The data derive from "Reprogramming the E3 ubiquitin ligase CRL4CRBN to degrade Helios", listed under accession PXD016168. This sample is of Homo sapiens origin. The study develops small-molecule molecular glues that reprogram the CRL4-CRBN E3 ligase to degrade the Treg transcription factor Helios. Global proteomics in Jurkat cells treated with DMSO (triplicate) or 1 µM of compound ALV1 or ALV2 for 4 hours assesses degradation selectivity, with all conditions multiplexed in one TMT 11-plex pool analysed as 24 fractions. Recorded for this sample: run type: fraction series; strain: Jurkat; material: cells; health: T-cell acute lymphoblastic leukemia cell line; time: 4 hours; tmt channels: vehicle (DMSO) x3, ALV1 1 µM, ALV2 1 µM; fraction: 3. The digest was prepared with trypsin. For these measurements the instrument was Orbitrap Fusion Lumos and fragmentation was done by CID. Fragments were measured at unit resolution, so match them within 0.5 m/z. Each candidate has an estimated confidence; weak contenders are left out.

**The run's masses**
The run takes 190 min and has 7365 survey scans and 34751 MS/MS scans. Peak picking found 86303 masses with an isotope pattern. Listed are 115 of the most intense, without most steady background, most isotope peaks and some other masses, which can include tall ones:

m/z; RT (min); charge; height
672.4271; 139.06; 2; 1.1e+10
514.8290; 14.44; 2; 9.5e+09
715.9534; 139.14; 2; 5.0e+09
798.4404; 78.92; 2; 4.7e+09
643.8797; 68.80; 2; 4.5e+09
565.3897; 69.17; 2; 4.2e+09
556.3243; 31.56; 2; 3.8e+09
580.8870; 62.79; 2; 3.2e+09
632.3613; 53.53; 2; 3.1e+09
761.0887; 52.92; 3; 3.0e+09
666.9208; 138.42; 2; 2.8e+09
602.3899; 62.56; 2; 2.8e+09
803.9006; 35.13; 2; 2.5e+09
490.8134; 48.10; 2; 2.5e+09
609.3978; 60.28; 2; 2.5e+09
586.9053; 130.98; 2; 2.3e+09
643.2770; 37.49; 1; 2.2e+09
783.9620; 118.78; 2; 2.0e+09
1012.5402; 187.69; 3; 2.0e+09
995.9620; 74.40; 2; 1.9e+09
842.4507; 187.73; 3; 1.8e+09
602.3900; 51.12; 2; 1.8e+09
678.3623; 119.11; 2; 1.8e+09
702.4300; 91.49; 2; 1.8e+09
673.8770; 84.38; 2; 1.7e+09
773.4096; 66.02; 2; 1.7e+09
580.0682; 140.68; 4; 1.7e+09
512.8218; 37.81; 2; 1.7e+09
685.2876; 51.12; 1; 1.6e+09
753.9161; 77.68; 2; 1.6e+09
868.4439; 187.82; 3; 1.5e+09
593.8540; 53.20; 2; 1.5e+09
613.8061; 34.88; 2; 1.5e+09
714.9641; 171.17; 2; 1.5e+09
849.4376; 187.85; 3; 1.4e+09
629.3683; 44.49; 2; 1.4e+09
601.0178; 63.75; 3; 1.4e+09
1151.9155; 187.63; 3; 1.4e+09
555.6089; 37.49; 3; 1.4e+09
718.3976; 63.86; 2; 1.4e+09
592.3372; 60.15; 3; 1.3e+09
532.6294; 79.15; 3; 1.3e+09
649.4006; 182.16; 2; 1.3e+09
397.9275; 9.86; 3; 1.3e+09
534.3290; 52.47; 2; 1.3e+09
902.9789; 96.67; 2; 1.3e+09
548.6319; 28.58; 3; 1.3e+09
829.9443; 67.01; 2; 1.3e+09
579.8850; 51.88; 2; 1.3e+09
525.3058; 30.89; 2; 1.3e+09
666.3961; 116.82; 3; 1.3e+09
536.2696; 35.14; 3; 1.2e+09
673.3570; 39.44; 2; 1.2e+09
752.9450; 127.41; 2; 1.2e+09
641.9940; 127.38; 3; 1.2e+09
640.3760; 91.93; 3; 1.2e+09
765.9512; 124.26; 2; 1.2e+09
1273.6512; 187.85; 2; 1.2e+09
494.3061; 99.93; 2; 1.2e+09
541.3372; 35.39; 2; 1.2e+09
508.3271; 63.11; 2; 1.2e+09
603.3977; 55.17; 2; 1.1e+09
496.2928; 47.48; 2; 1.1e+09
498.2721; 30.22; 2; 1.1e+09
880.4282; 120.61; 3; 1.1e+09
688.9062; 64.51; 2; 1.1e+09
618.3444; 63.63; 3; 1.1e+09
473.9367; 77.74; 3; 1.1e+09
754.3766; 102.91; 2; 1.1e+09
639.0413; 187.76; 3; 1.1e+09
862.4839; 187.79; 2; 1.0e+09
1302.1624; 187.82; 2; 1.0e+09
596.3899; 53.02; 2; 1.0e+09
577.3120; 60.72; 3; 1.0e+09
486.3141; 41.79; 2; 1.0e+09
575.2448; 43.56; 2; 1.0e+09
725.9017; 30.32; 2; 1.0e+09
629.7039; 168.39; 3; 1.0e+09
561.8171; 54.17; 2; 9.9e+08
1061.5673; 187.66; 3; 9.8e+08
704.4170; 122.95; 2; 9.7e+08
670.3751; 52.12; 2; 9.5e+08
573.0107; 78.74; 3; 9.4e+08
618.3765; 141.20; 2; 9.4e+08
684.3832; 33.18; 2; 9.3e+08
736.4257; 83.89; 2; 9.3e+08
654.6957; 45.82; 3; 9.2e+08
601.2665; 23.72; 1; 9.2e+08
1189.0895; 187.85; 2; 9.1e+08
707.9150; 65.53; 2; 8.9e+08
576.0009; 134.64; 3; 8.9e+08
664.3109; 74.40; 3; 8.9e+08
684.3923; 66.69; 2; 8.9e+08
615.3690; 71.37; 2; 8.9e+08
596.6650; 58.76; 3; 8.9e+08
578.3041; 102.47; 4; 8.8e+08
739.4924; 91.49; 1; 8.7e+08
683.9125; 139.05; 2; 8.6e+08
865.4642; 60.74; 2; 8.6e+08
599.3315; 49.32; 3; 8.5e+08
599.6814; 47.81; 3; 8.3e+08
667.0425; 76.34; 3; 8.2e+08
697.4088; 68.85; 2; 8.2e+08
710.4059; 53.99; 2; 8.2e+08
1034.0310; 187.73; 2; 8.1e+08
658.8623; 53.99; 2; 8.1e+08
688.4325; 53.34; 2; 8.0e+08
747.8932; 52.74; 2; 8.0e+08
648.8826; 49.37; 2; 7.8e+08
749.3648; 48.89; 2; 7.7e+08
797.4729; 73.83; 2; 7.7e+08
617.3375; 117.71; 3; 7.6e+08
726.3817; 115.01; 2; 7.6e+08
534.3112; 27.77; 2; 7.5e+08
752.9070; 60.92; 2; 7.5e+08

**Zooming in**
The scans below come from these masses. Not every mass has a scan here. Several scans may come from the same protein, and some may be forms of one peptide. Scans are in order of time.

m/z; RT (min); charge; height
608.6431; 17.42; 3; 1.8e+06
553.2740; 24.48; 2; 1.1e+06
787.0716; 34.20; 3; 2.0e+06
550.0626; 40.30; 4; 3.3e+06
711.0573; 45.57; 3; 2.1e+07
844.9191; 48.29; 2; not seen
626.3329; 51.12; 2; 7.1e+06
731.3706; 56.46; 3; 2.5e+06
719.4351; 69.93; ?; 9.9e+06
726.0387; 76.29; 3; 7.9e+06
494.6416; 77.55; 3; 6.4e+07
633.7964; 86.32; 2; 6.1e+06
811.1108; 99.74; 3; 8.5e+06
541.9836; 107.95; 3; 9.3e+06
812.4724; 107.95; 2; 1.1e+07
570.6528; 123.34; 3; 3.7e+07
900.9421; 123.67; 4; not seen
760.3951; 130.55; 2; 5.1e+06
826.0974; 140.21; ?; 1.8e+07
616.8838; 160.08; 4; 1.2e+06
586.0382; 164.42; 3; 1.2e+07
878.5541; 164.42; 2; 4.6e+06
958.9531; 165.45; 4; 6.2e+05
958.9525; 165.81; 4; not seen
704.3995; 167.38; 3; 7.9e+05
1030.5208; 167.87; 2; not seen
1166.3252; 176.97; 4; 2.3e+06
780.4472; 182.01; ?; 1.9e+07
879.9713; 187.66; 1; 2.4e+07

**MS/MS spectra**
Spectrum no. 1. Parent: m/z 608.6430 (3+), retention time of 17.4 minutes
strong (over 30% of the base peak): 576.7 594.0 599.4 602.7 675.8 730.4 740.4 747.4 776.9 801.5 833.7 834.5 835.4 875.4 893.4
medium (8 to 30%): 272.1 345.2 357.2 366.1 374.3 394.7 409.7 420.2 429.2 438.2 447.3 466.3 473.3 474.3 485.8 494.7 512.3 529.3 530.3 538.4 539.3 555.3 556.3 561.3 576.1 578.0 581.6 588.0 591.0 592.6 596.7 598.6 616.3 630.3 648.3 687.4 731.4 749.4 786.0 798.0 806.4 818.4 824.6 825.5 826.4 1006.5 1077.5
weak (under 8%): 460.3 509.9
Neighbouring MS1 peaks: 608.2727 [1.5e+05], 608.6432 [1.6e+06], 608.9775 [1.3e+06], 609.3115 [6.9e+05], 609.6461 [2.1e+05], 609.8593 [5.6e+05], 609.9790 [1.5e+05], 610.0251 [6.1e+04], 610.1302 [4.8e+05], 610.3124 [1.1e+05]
Peptide call: [TMT6plex]-DESSTGSLAMSTRPR
Estimated confidence: 99%
From: Nucleolar protein 8 (NOL8, Q76FK4)
Peak assignments:
- 602.7: precursor-H2O 3+
- 776.9: b13 2+
- 893.4: b7
- 730.4: y6-NH3
- 740.4: y14 2+
- 875.4: b7-H2O
- 747.4: y6
- 675.8: y13 2+
- 818.4: y7
- 825.5: b14 2+
- 272.1: y2
- 494.7: b8-H2O 2+
- 438.2: b7-H2O 2+
- 806.4: b6
- 1077.5: b9
- 474.3: b2
- 616.3: y5
- 648.3: b4 or b11 2+
- 1006.5: b8
- 512.3: y4-NH3
- 529.3: y4
- 345.2: b1
- 409.7: y7 2+
- 374.3: y6 2+
- 447.3: b7 2+
- 749.4: b5
- 561.3: b3
- 539.3: b9 2+
- 630.3: b4-H2O
- 466.3: y8 2+
- 538.4: y10 2+
- 509.9: y9 2+

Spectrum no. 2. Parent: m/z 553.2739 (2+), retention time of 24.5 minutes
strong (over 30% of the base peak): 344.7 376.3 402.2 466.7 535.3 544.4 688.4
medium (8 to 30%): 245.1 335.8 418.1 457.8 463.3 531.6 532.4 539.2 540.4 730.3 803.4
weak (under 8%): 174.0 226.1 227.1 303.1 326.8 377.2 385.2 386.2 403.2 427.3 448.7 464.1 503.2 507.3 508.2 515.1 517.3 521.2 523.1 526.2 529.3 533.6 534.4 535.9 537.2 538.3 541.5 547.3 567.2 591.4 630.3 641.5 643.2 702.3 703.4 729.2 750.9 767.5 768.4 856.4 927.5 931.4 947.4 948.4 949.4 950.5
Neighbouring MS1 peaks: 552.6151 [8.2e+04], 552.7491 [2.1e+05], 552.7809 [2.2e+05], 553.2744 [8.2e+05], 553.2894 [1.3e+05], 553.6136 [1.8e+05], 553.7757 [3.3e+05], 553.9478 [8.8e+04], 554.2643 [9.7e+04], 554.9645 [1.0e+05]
Peptide call: [Acetyl]-MEDPQSK[TMT6plex]
Estimated confidence: 99%
From: 3'-5' exoribonuclease 1 (ERI1, Q8IV48)
Peak assignments:
- 344.7: y4 2+
- 544.4: precursor-H2O 2+
- 466.7: y6 2+
- 688.4: y4
- 402.2: y5 2+
- 376.3: y1
- 730.3: b6
- 803.4: y5
- 463.3: y2
- 457.8: y6-H2O 2+
- 418.1: b3
- 335.8: y4-H2O 2+
- 643.2: b5
- 591.4: y3
- 303.1: b2
- 515.1: b4
- 377.2: y1 13C
- 464.1: y2 13C

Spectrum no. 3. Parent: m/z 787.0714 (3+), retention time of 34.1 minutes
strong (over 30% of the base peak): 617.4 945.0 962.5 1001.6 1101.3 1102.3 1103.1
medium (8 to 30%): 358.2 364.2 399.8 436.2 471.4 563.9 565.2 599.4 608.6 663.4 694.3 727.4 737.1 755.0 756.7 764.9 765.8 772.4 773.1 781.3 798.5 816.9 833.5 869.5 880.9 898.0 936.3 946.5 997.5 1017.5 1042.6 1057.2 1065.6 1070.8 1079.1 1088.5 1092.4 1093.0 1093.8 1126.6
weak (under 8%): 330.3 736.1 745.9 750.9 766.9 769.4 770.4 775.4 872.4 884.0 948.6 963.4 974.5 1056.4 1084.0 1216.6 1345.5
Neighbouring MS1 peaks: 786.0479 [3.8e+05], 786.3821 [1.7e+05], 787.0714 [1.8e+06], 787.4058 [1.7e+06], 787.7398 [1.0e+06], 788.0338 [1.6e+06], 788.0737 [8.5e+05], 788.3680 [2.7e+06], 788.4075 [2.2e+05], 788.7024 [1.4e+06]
Peptide call: [TMT6plex]-QLQQAAQEQAALREEC[Carbamidomethyl]TR
Estimated confidence: 99%
From: Pericentrin (PCNT, O95613)
Peak assignments:
- 1001.6: y17 2+
- 617.4: y10 2+
- 962.5: b15 2+
- 945.0: y16 2+
- 869.5: b6
- 833.5: b13 2+
- 898.0: b14 2+
- 1126.6: b8
- 599.4: b3
- 727.4: b4
- 1017.5: y8-NH3
- 358.2: b1
- 798.5: b5
- 1093.0: b17 2+
- 565.2: y4
- 471.4: b2
- 663.4: b10 2+
- 997.5: b7
- 436.2: y3
- 694.3: y5
- 772.4: y13-H2O 2+
- 816.9: y14 2+
- 880.9: y15 2+
- 1042.6: b16 2+
- 1088.5: y9-NH3
- 745.9: y12 2+
- 1216.6: y10-NH3
- 330.3: a1
- 1084.0: b17-H2O 2+
- 1345.5: y11-NH3

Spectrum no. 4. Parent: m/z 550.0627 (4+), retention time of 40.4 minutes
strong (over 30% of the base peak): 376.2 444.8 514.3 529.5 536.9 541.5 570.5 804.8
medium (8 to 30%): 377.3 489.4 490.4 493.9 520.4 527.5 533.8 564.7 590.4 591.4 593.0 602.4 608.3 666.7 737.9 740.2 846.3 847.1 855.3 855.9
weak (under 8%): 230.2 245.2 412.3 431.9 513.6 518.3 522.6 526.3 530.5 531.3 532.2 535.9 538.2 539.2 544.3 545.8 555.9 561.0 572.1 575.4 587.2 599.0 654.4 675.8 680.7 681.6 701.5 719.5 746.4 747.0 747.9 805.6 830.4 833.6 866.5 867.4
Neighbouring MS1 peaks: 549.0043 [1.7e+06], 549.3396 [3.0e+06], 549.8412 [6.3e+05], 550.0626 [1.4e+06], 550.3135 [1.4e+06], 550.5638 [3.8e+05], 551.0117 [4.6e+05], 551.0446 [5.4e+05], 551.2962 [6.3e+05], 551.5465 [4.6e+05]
Peptide call: [TMT6plex]-RK[TMT6plex]PC[Carbamidomethyl]ESDFETIK[TMT6plex]
Estimated confidence: 98%
From: Microtubule-associated serine/threonine-protein kinase 3 (MAST3, O60307)
Peak assignments:
- 444.8: b7 3+
- 536.9: b9 3+
- 570.5: b10 3+
- 376.2: y1
- 804.8: b9 2+
- 855.3: b10 2+
- 489.4: y2
- 590.4: y3
- 666.7: b7 2+
- 377.3: y1 13C
- 493.9: b8 3+
- 740.2: b8 2+
- 490.4: y2 13C
- 866.5: y5
- 719.5: y4
- 701.5: y4-H2O

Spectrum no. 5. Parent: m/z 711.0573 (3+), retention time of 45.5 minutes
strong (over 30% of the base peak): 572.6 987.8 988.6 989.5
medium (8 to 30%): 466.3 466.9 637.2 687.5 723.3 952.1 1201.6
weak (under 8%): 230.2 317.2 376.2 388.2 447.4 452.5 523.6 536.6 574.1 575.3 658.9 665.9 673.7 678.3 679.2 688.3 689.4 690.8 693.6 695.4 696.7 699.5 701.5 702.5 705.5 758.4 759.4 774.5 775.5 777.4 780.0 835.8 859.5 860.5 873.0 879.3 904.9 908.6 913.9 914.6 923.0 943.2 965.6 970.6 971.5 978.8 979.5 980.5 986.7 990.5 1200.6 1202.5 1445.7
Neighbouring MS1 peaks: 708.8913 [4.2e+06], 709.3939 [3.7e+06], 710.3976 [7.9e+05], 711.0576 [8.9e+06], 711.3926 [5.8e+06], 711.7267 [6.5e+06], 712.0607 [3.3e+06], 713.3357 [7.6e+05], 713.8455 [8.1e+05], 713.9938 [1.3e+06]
Peptide call: [TMT6plex]-SAWK[TMT6plex]PDETAPQSSLR
Estimated confidence: 99%
From: Pericentrin (PCNT, O95613)
Peak assignments:
- 572.6: b6 2+
- 988.6: y9
- 687.5: y6 or b8 2+
- 466.3: b4 2+
- 723.3: b9 2+
- 637.2: b7 2+
- 1200.6: y11
- 859.5: y8
- 835.8: b11 2+
- 860.5: y8 13C
- 388.2: b2
- 758.4: y7
- 317.2: b1
- 879.3: b12 2+
- 914.6: b4-NH3
- 759.4: y7 13C

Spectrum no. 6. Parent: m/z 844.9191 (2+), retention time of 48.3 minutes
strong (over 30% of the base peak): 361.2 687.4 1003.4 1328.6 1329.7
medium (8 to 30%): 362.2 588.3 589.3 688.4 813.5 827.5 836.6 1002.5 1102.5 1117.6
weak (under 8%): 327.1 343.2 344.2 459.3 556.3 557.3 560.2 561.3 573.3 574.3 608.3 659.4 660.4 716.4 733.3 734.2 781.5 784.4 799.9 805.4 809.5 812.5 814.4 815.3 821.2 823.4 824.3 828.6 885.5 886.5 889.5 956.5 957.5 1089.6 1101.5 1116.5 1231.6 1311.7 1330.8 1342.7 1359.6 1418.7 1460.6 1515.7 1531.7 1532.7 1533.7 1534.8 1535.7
Peptide call: [TMT6plex]-TQEVPTAC[Carbamidomethyl]PDWR
Estimated confidence: 99%
From: Pericentrin (PCNT, O95613)
Peak assignments:
- 361.2: y2
- 687.4: b4
- 1328.6: b10
- 588.3: b3
- 1002.5: y8
- 362.2: y2 13C
- 589.3: b3 13C
- 1116.5: b8
- 1101.5: y9
- 659.4: a4
- 560.2: a3
- 956.5: b7
- 344.2: y2-NH3
- 459.3: b2
- 573.3: y4
- 733.3: y5
- 1311.7: b10-NH3
- 556.3: y4-NH3
- 716.4: y5-NH3
- 784.4: b5
- 734.2: y5 13C
- 343.2: y2-H2O
- 885.5: b6

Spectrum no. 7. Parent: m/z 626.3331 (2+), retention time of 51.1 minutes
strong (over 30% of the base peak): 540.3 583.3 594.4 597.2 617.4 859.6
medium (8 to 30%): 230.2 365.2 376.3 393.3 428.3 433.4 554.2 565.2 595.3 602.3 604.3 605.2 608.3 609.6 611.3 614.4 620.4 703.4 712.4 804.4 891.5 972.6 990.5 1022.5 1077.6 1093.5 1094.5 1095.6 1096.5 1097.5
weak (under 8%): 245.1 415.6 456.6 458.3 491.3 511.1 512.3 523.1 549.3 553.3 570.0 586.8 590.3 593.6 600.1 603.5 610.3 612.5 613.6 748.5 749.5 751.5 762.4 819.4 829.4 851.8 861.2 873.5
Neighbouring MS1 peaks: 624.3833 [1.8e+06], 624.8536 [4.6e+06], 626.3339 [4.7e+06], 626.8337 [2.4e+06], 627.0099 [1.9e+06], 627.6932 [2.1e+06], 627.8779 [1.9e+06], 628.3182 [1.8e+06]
Peptide call: [TMT6plex]-YFYTSVSR
Estimated confidence: 99%
From: HLA class I histocompatibility antigen, B alpha chain (HLA-B, P01889)
Peak assignments:
- 617.4: precursor-H2O 2+
- 859.6: y7
- 540.3: b2
- 1077.6: b7
- 891.5: b5
- 393.3: b1
- 990.5: b6
- 703.4: b3
- 712.4: y6
- 804.4: b4
- 972.6: b6-H2O
- 365.2: a1
- 873.5: b5-H2O
- 245.1: y2-NH3
- 512.3: a2
- 549.3: y5

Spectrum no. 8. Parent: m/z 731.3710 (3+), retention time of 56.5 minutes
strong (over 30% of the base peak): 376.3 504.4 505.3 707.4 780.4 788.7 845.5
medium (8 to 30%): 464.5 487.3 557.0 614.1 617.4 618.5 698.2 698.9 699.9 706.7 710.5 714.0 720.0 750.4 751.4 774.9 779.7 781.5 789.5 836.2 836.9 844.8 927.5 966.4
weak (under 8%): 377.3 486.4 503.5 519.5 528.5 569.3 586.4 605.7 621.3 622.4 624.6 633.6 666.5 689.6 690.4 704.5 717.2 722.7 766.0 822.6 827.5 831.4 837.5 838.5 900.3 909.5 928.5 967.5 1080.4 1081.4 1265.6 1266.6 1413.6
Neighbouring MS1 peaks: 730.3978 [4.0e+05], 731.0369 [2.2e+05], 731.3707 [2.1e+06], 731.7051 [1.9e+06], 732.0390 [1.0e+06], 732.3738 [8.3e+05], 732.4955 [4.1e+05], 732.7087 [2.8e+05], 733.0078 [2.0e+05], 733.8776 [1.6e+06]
Peptide call: [TMT6plex]-EYVESENGQM[Oxidation]YIQK[TMT6plex]
Estimated confidence: 99%
From: Protein kinase C theta type (PRKCQ, Q04759)
Peak assignments:
- 504.4: y2
- 788.7: b11 2+
- 780.4: y4
- 505.3: y2 13C
- 376.3: y1
- 617.4: y3
- 706.7: b10 2+
- 844.8: b12 2+
- 836.2: y12 2+ or b12-H2O 2+
- 750.4: b4
- 618.5: y3 13C
- 781.5: y4 13C
- 614.1: y8 2+
- 487.3: y2-NH3
- 927.5: y5
- 464.5: y5 2+
- 966.4: b6
- 557.0: y7 2+
- 377.3: y1 13C
- 1080.4: b7
- 1265.6: b9
- 1266.6: b9 13C
- 1081.4: b7 13C
- 486.4: y2-H2O
- 928.5: y5 13C
- 621.3: b3
- 569.3: b8 2+
- 837.5: b5

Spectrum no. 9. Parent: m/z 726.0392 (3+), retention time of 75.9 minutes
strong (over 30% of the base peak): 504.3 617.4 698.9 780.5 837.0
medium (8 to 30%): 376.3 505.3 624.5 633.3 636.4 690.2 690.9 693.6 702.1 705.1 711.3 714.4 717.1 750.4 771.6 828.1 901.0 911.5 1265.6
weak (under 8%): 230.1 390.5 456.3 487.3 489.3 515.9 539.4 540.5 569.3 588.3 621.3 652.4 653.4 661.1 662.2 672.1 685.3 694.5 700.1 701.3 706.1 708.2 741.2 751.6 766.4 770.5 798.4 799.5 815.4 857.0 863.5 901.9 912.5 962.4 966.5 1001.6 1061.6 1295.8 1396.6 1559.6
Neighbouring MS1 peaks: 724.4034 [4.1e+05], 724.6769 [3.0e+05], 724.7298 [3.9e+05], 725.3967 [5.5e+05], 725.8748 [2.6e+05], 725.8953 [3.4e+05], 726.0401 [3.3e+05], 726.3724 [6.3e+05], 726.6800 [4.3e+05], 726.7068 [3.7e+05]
Against scan 8, the neutral mass is about 16.00 Da lighter. Shared peaks include that scan's b3, b4, b6, b8 2+, b9, y1, y2 and y3. Shifted by that mass, divided by the ion's charge: that scan's b10 2+ to 698.9, b12 2+ to 837.0, y5 to 911.5, y5 2+ to 456.3.
Peptide call: [TMT6plex]-EYVESENGQMYIQK[TMT6plex]
Estimated confidence: 99%
From: Protein kinase C theta type (PRKCQ, Q04759)
Peak assignments:
- 780.5: y4 or b11 2+
- 698.9: b10 2+
- 837.0: b12 2+
- 504.3: y2
- 617.4: y3
- 376.3: y1
- 750.4: b4
- 633.3: b9 2+
- 911.5: y5
- 828.1: y12 2+ or b12-H2O 2+
- 771.6: b11-H2O 2+
- 705.1: y10-H2O 2+
- 1265.6: b9
- 624.5: b9-H2O 2+
- 505.3: y2 13C
- 621.3: b3
- 1396.6: b10
- 487.3: y2-NH3
- 456.3: y5 2+
- 912.5: y5 13C
- 569.3: b8 2+
- 966.5: b6
- 751.6: b4 13C
- 1559.6: b11

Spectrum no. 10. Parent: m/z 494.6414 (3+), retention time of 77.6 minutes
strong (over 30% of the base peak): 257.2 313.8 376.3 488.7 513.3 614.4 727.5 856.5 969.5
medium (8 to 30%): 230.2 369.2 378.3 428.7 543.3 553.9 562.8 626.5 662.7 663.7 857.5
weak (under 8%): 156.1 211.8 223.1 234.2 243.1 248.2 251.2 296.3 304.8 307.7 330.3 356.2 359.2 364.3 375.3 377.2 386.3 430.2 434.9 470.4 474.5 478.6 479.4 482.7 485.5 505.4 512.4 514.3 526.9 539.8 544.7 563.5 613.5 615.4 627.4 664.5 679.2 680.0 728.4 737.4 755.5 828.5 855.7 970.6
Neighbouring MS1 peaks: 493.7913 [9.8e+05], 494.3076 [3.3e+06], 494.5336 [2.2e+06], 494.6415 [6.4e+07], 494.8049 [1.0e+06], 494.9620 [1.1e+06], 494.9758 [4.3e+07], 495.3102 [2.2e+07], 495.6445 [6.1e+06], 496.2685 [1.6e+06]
Peptide call: [TMT6plex]-AELALELHK[TMT6plex]
Estimated confidence: 99%
From: Pericentrin (PCNT, O95613)
Peak assignments:
- 513.3: y2
- 376.3: y1
- 856.5: b6
- 257.2: y2 2+
- 614.4: b4
- 313.8: y3 2+
- 969.5: b7
- 727.5: b5
- 488.7: precursor-H2O 3+
- 553.9: b8 2+
- 626.5: y3
- 369.2: y4-H2O 2+
- 857.5: b6 13C
- 378.3: y4 2+
- 543.3: b3
- 428.7: b6 2+
- 364.3: b5 2+
- 434.9: y5 2+
- 755.5: y4
- 970.6: b7 13C
- 514.3: y2 13C
- 526.9: y7 2+
- 377.2: y1 13C
- 430.2: b2
- 615.4: b4 13C
- 728.4: b5 13C
- 307.7: b4 2+
- 627.4: y3 13C

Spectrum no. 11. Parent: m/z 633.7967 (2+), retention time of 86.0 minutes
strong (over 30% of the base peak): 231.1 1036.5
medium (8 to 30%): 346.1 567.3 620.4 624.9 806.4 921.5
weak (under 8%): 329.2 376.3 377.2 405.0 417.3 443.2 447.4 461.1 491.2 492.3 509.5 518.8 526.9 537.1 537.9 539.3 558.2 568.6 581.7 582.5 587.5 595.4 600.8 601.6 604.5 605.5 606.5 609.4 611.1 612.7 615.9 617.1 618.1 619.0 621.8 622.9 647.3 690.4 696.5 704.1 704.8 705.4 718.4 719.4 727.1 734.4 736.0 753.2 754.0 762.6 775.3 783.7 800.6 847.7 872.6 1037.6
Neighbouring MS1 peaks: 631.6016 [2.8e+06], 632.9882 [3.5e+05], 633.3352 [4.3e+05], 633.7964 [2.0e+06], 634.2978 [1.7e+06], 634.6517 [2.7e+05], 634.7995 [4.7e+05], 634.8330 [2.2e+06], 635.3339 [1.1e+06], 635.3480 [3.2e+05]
Peptide call: [TMT6plex]-VYQWDDPD
Estimated confidence: 99%
From: Fatty acid synthase (FASN, P49327)
Peak assignments:
- 1036.5: b6
- 231.1: y2
- 921.5: b5
- 806.4: b4
- 620.4: b3
- 624.9: precursor-H2O 2+
- 346.1: y3
- 492.3: b2
- 647.3: y5
- 775.3: y6
- 1037.6: b6 13C
- 461.1: y4

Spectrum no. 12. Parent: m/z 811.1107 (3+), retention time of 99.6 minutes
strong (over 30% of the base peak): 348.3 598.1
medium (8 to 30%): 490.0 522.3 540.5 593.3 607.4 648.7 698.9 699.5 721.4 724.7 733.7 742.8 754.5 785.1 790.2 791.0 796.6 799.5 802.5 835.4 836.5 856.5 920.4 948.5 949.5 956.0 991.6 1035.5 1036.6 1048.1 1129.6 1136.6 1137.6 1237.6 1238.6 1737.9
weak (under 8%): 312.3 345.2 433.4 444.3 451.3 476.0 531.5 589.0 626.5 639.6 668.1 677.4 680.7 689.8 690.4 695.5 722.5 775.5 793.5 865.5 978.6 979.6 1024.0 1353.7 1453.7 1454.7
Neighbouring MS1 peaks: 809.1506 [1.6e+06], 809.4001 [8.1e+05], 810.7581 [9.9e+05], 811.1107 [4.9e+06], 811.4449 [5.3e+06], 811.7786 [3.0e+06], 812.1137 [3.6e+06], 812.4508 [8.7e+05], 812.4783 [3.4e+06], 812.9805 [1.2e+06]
Peptide call: [TMT6plex]-RPPDAVLTDTTSLNQAALYR
Estimated confidence: 99%
From: Peroxisomal multifunctional enzyme type 2 (HSD17B4, P51659)
Peak assignments:
- 598.1: b9 2+
- 348.3: b4 2+
- 835.4: y7
- 742.8: b12 2+
- 648.7: b10 2+
- 1035.5: y9
- 1237.6: y11
- 920.4: b15 2+
- 836.5: y7 13C
- 790.2: b13-H2O 2+
- 490.0: b7 2+
- 593.3: y5
- 948.5: y8
- 698.9: b11 2+
- 1136.6: y10
- 721.4: y6
- 949.5: y8 13C
- 522.3: y4
- 540.5: b8 2+
- 978.6: b7
- 865.5: b6
- 451.3: y3
- 722.5: y6 13C
- 695.5: b4
- 1453.7: y13

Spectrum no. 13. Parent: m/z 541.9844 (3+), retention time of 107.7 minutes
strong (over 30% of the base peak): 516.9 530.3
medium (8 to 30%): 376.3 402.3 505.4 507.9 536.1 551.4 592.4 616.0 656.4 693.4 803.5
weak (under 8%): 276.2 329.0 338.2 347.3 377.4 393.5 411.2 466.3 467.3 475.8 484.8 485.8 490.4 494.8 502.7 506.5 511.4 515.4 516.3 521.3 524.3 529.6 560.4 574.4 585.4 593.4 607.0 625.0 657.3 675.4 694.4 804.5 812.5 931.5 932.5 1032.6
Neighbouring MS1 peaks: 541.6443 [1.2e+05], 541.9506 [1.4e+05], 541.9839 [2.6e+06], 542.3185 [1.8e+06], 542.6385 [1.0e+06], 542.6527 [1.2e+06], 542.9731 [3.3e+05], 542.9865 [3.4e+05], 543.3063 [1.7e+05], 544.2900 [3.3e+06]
Peptide call: [TMT6plex]-ELLAFQTSEK[TMT6plex]
Estimated confidence: 99%
From: Ubiquitin carboxyl-terminal hydrolase 9X (USP9X, Q93008) (or a close relative)
Peak assignments:
- 516.9: b7 2+
- 376.3: y1
- 505.4: y2
- 616.0: b9-H2O 2+
- 551.4: b8-H2O 2+
- 656.4: b4
- 592.4: y3
- 402.3: b5 2+ or y5-H2O 2+
- 507.9: b7-H2O 2+
- 693.4: y4
- 536.1: precursor-H2O 3+
- 803.5: b5
- 347.3: y4 2+
- 931.5: b6
- 475.8: y6-H2O 2+
- 466.3: b6 2+
- 560.4: b8 2+
- 411.2: y5 2+
- 585.4: b3
- 657.3: b4 13C
- 484.8: y6 2+
- 593.4: y3 13C
- 804.5: b5 13C
- 377.4: y1 13C
- 506.5: y2 13C
- 932.5: b6 13C
- 694.4: y4 13C
- 1032.6: b7

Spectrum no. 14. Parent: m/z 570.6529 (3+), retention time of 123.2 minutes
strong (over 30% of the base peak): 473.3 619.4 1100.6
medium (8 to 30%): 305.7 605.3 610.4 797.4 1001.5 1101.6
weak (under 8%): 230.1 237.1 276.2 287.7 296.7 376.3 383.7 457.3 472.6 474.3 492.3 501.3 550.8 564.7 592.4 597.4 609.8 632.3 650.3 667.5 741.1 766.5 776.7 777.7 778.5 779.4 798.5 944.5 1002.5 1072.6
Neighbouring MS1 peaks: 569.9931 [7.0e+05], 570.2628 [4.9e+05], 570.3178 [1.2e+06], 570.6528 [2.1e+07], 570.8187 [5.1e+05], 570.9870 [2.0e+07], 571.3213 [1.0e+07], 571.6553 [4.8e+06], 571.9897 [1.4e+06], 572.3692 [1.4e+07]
Peptide call: [TMT6plex]-FDASFFGVHPK[TMT6plex]
Estimated confidence: 99%
From: Fatty acid synthase (FASN, P49327)
Peak assignments:
- 473.3: y2
- 619.4: b9 2+
- 1100.6: b8
- 1001.5: b7
- 610.4: y3
- 305.7: y3 2+
- 797.4: b5
- 1101.6: b8 13C
- 376.3: y1
- 501.3: b7 2+
- 564.7: precursor-H2O 3+
- 609.8: y9 2+
- 492.3: b2
- 944.5: b6
- 1002.5: b7 13C
- 237.1: y2 2+
- 383.7: y5 2+
- 592.4: y3-H2O
- 457.3: y6 2+
- 766.5: y5
- 650.3: b4
- 798.5: b5 13C

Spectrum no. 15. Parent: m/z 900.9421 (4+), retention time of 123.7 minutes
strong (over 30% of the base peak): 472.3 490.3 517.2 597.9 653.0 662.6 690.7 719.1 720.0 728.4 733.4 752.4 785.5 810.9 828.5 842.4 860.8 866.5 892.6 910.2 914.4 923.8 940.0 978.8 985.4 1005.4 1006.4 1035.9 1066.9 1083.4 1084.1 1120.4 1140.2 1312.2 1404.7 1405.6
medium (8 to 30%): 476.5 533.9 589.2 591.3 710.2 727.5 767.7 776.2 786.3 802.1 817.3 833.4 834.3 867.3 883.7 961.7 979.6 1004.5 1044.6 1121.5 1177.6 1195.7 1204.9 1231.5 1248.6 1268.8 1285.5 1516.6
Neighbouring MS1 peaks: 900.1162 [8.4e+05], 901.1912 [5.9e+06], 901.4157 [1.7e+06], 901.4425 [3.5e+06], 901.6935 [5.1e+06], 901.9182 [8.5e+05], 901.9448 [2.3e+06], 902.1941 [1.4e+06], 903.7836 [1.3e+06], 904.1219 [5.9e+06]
Peptide call: [TMT6plex]-LEPSEGHSQELPWVHLQGVQDGDLEADTER
Estimated confidence: 99%
From: Pericentrin (PCNT, O95613)
Peak assignments:
- 719.1: b11 2+
- 653.0: b15 3+
- 662.6: b10 2+
- 785.5: b5
- 733.4: b17 3+
- 1083.4: y19 2+
- 1005.4: y9
- 978.8: b15 2+
- 1404.7: y13
- 923.8: b23 3+
- 910.2: b14 2+
- 752.4: b18 3+
- 1120.4: y10
- 490.3: b7 2+
- 597.9: b9 2+
- 842.4: b6
- 472.3: b2
- 1006.4: y9 13C
- 786.3: b5 13C
- 1248.6: y11
- 833.4: y7
- 533.9: b8 2+
- 767.7: b12 2+
- 1231.5: y11-NH3
- 1516.6: y27 2+ or b12-NH3
- 1177.6: b9-NH3 or b19 2+
- 1121.5: y10 13C
- 1004.5: b25 3+
- 591.3: y5

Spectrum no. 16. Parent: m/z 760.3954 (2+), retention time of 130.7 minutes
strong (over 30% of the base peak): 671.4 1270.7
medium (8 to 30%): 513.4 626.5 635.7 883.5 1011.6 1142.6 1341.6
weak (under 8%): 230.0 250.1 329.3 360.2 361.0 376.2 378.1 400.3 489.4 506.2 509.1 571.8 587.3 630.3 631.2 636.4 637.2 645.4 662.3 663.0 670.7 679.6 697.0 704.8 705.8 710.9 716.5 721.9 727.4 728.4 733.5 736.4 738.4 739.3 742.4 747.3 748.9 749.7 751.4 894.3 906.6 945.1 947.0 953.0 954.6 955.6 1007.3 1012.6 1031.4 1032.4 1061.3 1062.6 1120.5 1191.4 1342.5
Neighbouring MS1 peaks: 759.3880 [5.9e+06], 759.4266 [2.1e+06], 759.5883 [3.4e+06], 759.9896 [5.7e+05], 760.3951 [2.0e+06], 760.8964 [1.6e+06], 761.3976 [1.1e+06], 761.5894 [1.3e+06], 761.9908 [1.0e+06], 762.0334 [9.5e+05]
Peptide call: [TMT6plex]-VALLEQQMQAC[Carbamidomethyl]
Estimated confidence: 99%
From: Centrosomal protein of 55 kDa (CEP55, Q53EZ4)
Peak assignments:
- 1270.7: b9
- 1142.6: b8
- 1341.6: b10
- 1011.6: b7
- 626.5: b4
- 513.4: b3
- 883.5: b6
- 250.1: y2
- 378.1: y3
- 509.1: y4
- 894.3: y7
- 751.4: precursor-H2O 2+
- 637.2: y5
- 1007.3: y8
- 727.4: a5
- 360.2: y3-H2O
- 400.3: b2
- 1191.4: y10
- 1120.5: y9
- 329.3: b1
- 747.3: y6-H2O
- 738.4: b5-NH3
- 1012.6: b7 13C
- 1342.5: b10 13C

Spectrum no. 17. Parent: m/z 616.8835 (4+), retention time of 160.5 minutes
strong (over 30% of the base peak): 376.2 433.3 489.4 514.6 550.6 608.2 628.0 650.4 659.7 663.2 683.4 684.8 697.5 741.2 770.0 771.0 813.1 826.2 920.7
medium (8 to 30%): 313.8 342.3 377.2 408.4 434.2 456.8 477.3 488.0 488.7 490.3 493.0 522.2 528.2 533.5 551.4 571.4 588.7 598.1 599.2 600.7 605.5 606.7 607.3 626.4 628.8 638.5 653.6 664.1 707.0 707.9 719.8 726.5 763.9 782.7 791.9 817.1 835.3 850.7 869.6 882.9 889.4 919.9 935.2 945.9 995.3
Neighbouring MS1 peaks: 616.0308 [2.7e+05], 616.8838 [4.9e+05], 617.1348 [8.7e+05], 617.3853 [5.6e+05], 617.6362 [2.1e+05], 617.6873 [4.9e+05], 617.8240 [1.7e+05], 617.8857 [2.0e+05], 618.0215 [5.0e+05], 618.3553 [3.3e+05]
Peptide call: [TMT6plex]-DLK[TMT6plex]PDNLLITSLGHIK[TMT6plex]
Estimated confidence: 99%
From: Microtubule-associated serine/threonine-protein kinase 3 (MAST3, O60307)
Peak assignments:
- 684.8: b8 2+
- 376.2: y1
- 659.7: b14 3+
- 489.4: y2
- 514.6: b5 2+
- 741.2: b9 2+
- 628.0: b7 2+
- 683.4: y4
- 719.8: y11 2+
- 835.3: b11 2+
- 490.3: y2 13C
- 408.4: b3 2+
- 571.4: b6 2+
- 626.4: y3
- 377.2: y1 13C
- 493.0: y7 2+
- 342.3: y4 2+
- 456.8: b4 2+

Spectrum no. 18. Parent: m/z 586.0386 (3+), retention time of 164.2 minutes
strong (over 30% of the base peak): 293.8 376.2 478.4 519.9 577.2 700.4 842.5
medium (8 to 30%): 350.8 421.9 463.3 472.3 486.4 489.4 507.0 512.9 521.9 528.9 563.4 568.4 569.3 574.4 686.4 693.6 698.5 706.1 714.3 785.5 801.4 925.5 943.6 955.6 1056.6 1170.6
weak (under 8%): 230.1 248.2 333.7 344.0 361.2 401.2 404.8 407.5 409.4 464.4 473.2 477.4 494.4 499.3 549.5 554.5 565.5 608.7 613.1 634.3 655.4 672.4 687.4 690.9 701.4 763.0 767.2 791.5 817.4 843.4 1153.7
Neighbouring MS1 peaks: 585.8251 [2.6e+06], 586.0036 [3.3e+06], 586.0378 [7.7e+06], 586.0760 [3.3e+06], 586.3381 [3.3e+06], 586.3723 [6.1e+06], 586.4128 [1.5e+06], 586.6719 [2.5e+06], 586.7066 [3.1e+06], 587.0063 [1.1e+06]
Peptide call: [TMT6plex]-ELILSGTLNPIK[TMT6plex]
Estimated confidence: 99%
From: Protein prenyltransferase alpha subunit repeat-containing protein 1 (PTAR1, Q7Z6K3)
Peak assignments:
- 519.9: b8-H2O 2+
- 376.2: y1
- 700.4: y4
- 293.8: y3 2+
- 842.5: b6
- 350.8: y4 2+
- 463.3: b7-H2O 2+
- 528.9: b8 2+
- 785.5: b5
- 489.4: y2
- 698.5: b4
- 1170.6: b9
- 943.6: b7
- 568.4: y3-H2O
- 421.9: b6 2+
- 1056.6: b8
- 486.4: y7 2+
- 701.4: y4 13C
- 843.4: b6 13C

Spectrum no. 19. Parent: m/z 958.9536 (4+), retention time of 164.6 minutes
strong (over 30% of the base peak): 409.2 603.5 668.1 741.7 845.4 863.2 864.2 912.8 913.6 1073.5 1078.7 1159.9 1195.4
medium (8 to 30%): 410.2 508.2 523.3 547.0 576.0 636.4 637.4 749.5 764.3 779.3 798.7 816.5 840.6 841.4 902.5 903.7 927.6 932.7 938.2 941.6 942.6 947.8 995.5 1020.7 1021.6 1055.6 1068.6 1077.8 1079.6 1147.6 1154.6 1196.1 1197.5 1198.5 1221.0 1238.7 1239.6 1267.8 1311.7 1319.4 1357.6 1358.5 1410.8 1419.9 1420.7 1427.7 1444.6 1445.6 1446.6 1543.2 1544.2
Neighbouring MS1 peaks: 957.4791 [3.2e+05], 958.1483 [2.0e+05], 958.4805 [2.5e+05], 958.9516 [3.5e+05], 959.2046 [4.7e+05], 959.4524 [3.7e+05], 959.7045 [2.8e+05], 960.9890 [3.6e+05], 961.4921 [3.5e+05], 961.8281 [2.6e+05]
Peptide call: [TMT6plex]-K[TMT6plex]NDEFIEFNEVSEDYASC[Carbamidomethyl]SDMDLLNPHR
Estimated confidence: 99%
From: Centrosomal protein of 44 kDa (CEP44, Q9C0F1)
Peak assignments:
- 863.2: b10 2+
- 912.8: b11 2+
- 1159.9: b15 2+
- 1195.4: b16 2+
- 409.2: y3
- 668.1: b7 2+
- 741.7: b8 2+
- 603.5: b6 2+
- 523.3: y4
- 547.0: b5 2+
- 636.4: y5
- 749.5: y6
- 816.5: b3
- 927.6: b4-H2O
- 1020.7: b13 2+
- 1444.6: y12
- 1410.8: b20-H2O 2+
- 1238.7: b17 2+
- 1419.9: b20 2+
- 1427.7: y12-NH3
- 1197.5: y10
- 410.2: y3 13C
- 1357.6: y11
- 995.5: y8

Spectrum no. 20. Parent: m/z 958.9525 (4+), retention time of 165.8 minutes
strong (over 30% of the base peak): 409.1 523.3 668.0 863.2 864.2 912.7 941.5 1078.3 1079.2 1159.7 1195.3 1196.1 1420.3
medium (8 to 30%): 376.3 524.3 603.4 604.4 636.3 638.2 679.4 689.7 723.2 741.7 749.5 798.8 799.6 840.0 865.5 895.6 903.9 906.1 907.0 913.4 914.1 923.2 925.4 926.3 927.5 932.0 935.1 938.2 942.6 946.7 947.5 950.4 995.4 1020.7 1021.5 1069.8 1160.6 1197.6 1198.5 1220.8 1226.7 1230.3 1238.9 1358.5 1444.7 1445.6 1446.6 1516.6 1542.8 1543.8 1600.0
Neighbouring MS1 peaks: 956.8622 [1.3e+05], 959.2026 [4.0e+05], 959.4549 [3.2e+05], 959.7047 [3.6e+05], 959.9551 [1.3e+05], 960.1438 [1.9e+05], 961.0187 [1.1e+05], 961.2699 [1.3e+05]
The same precursor as scan 19. Shared peaks include scan 19's b16 2+, b17 2+, y3, y4, y5, y6, y8 and y10.
Peptide call: [TMT6plex]-K[TMT6plex]NDEFIEFNEVSEDYASC[Carbamidomethyl]SDMDLLNPHR
Estimated confidence: 99%
From: Centrosomal protein of 44 kDa (CEP44, Q9C0F1)
Peak assignments:
- 1078.3: b14 2+
- 912.7: b11 2+
- 863.2: b10 2+
- 409.1: y3
- 1195.3: b16 2+
- 523.3: y4
- 1159.7: b15 2+
- 668.0: b7 2+
- 1020.7: b13 2+
- 1444.7: y12 or y24 2+
- 927.5: b4-H2O
- 741.7: b8 2+
- 749.5: y6
- 636.3: y5
- 603.4: b6 2+
- 1197.6: y10
- 840.0: y14 2+
- 1238.9: b17 2+
- 1198.5: y10 13C
- 1542.8: b22 2+
- 995.4: y8
- 524.3: y4 13C
- 679.4: y11 2+

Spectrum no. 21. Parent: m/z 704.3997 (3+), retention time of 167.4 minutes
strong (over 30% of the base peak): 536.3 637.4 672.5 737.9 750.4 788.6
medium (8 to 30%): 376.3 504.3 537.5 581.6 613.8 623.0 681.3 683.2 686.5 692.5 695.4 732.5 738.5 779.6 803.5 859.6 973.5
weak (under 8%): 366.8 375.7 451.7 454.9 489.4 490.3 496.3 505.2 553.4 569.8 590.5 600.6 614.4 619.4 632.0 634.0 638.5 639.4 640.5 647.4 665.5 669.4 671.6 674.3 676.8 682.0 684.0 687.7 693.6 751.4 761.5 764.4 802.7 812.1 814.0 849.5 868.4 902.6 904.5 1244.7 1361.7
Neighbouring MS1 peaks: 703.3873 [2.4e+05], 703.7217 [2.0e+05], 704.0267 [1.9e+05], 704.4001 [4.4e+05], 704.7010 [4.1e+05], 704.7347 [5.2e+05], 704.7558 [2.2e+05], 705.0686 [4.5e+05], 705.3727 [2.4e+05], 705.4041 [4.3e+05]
Peptide call: [TMT6plex]-PLISYVGDSTVLTC[Carbamidomethyl]K[TMT6plex]
Estimated confidence: 99%
From: Embigin (EMB, Q6PCB8)
Peak assignments:
- 672.5: b11-H2O 2+
- 788.6: b13 2+
- 536.3: y2
- 637.4: y3
- 737.9: b12 2+
- 750.4: y4
- 376.3: y1
- 859.6: b14-H2O 2+
- 623.0: b10-H2O 2+
- 681.3: b11 2+
- 779.6: b13-H2O 2+
- 732.5: y4-H2O
- 803.5: b5
- 537.5: y2 13C
- 581.6: b9 2+
- 638.5: y3 13C
- 849.5: y5
- 902.6: b6
- 751.4: y4 13C
- 1361.7: b11
- 553.4: b3
- 632.0: b10 2+
- 1244.7: b10-H2O
- 619.4: y3-H2O

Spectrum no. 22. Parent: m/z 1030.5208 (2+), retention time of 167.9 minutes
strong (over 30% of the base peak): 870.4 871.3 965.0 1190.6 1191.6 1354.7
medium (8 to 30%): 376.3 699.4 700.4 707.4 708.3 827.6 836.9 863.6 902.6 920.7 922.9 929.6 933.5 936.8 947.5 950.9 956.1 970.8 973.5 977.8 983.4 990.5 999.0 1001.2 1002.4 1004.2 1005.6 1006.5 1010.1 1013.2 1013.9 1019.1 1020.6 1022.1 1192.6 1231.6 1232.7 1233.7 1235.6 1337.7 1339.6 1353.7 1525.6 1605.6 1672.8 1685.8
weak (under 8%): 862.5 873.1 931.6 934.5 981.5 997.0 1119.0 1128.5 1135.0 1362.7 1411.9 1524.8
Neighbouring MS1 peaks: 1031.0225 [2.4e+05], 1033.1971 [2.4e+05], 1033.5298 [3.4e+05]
Peptide call: [TMT6plex]-IIMTSSASGIYGNFGQAN
Estimated confidence: 90%
From: Peroxisomal multifunctional enzyme type 2 (HSD17B4, P51659)
Peak assignments:
- 1190.6: b10
- 870.4: y8
- 707.4: y7
- 1353.7: b11
- 983.4: y9
- 933.5: b7
- 708.3: y7 13C
- 1020.6: b8
- 934.5: b7 13C
- 862.5: b6
- 1524.8: b13

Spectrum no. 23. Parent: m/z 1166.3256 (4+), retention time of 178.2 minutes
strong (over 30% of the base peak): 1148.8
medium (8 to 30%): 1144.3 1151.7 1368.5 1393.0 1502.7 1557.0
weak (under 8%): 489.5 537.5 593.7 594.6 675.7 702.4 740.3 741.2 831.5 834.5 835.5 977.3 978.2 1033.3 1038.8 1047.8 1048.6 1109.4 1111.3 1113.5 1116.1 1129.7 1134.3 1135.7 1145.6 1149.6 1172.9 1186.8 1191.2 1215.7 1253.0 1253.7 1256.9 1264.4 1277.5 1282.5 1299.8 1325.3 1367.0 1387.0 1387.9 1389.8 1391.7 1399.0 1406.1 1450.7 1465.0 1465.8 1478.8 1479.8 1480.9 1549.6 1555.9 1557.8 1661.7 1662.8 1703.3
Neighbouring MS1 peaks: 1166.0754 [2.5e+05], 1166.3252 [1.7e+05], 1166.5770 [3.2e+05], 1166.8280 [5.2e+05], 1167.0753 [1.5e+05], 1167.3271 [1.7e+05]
Peptide call: none found

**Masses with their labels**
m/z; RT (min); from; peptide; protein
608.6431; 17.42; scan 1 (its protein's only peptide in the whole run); [TMT6plex]-DESSTGSLAMSTRPR; NOL8 (rests on one peptide)
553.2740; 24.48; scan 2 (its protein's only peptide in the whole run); [Acetyl]-MEDPQSK[TMT6plex]; ERI1 (rests on one peptide)
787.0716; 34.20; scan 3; [TMT6plex]-QLQQAAQEQAALREEC[Carbamidomethyl]TR; PCNT
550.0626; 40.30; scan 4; [TMT6plex]-RK[TMT6plex]PC[Carbamidomethyl]ESDFETIK[TMT6plex]; MAST3
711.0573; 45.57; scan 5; [TMT6plex]-SAWK[TMT6plex]PDETAPQSSLR; PCNT
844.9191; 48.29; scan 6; [TMT6plex]-TQEVPTAC[Carbamidomethyl]PDWR; PCNT
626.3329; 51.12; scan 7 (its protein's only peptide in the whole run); [TMT6plex]-YFYTSVSR; HLA-B (rests on one peptide)
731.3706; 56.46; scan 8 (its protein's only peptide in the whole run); [TMT6plex]-EYVESENGQM[Oxidation]YIQK[TMT6plex]; PRKCQ (rests on one peptide)
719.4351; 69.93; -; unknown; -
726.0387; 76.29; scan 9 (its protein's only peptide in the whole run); [TMT6plex]-EYVESENGQMYIQK[TMT6plex]; PRKCQ (rests on one peptide)
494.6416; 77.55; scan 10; [TMT6plex]-AELALELHK[TMT6plex]; PCNT
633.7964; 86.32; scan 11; [TMT6plex]-VYQWDDPD; FASN
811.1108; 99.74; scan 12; [TMT6plex]-RPPDAVLTDTTSLNQAALYR; HSD17B4
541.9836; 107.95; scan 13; [TMT6plex]-ELLAFQTSEK[TMT6plex]; USP9X (or a close relative)
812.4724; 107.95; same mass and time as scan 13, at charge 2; [TMT6plex]-ELLAFQTSEK[TMT6plex]; USP9X (or a close relative)
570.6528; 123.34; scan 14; [TMT6plex]-FDASFFGVHPK[TMT6plex]; FASN
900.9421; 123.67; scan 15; [TMT6plex]-LEPSEGHSQELPWVHLQGVQDGDLEADTER; PCNT
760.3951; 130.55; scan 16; [TMT6plex]-VALLEQQMQAC[Carbamidomethyl]; CEP55
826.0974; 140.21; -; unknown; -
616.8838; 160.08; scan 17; [TMT6plex]-DLK[TMT6plex]PDNLLITSLGHIK[TMT6plex]; MAST3
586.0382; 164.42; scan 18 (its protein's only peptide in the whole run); [TMT6plex]-ELILSGTLNPIK[TMT6plex]; PTAR1 (rests on one peptide)
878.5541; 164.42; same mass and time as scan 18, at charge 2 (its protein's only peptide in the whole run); [TMT6plex]-ELILSGTLNPIK[TMT6plex]; PTAR1 (rests on one peptide)
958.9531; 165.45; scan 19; [TMT6plex]-K[TMT6plex]NDEFIEFNEVSEDYASC[Carbamidomethyl]SDMDLLNPHR; CEP44
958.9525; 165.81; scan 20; [TMT6plex]-K[TMT6plex]NDEFIEFNEVSEDYASC[Carbamidomethyl]SDMDLLNPHR; CEP44
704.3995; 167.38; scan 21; [TMT6plex]-PLISYVGDSTVLTC[Carbamidomethyl]K[TMT6plex]; EMB
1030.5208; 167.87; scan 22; [TMT6plex]-IIMTSSASGIYGNFGQAN; HSD17B4
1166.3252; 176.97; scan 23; unknown; -
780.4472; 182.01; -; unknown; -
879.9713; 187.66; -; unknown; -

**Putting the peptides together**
- Scans 3, 5, 6, 10 and 15: 5 peptides of Pericentrin (PCNT, O95613). These scans cover residues 637-666, 1324-1332, 1371-1388, 2439-2450 and 3096-3110 of its 3336 residues.
- Scans 4 and 17: 2 peptides of Microtubule-associated serine/threonine-protein kinase 3 (MAST3, O60307). These scans cover residues 360-371 and 490-505 of its 1309 residues.
- Scans 11 and 14: 2 peptides of Fatty acid synthase (FASN, P49327). These scans cover residues 60-70 and 958-965 of its 2511 residues.
- Scans 12 and 22: 2 peptides of Peroxisomal multifunctional enzyme type 2 (HSD17B4, P51659). These scans cover residues 146-163 and 487-506 of its 736 residues.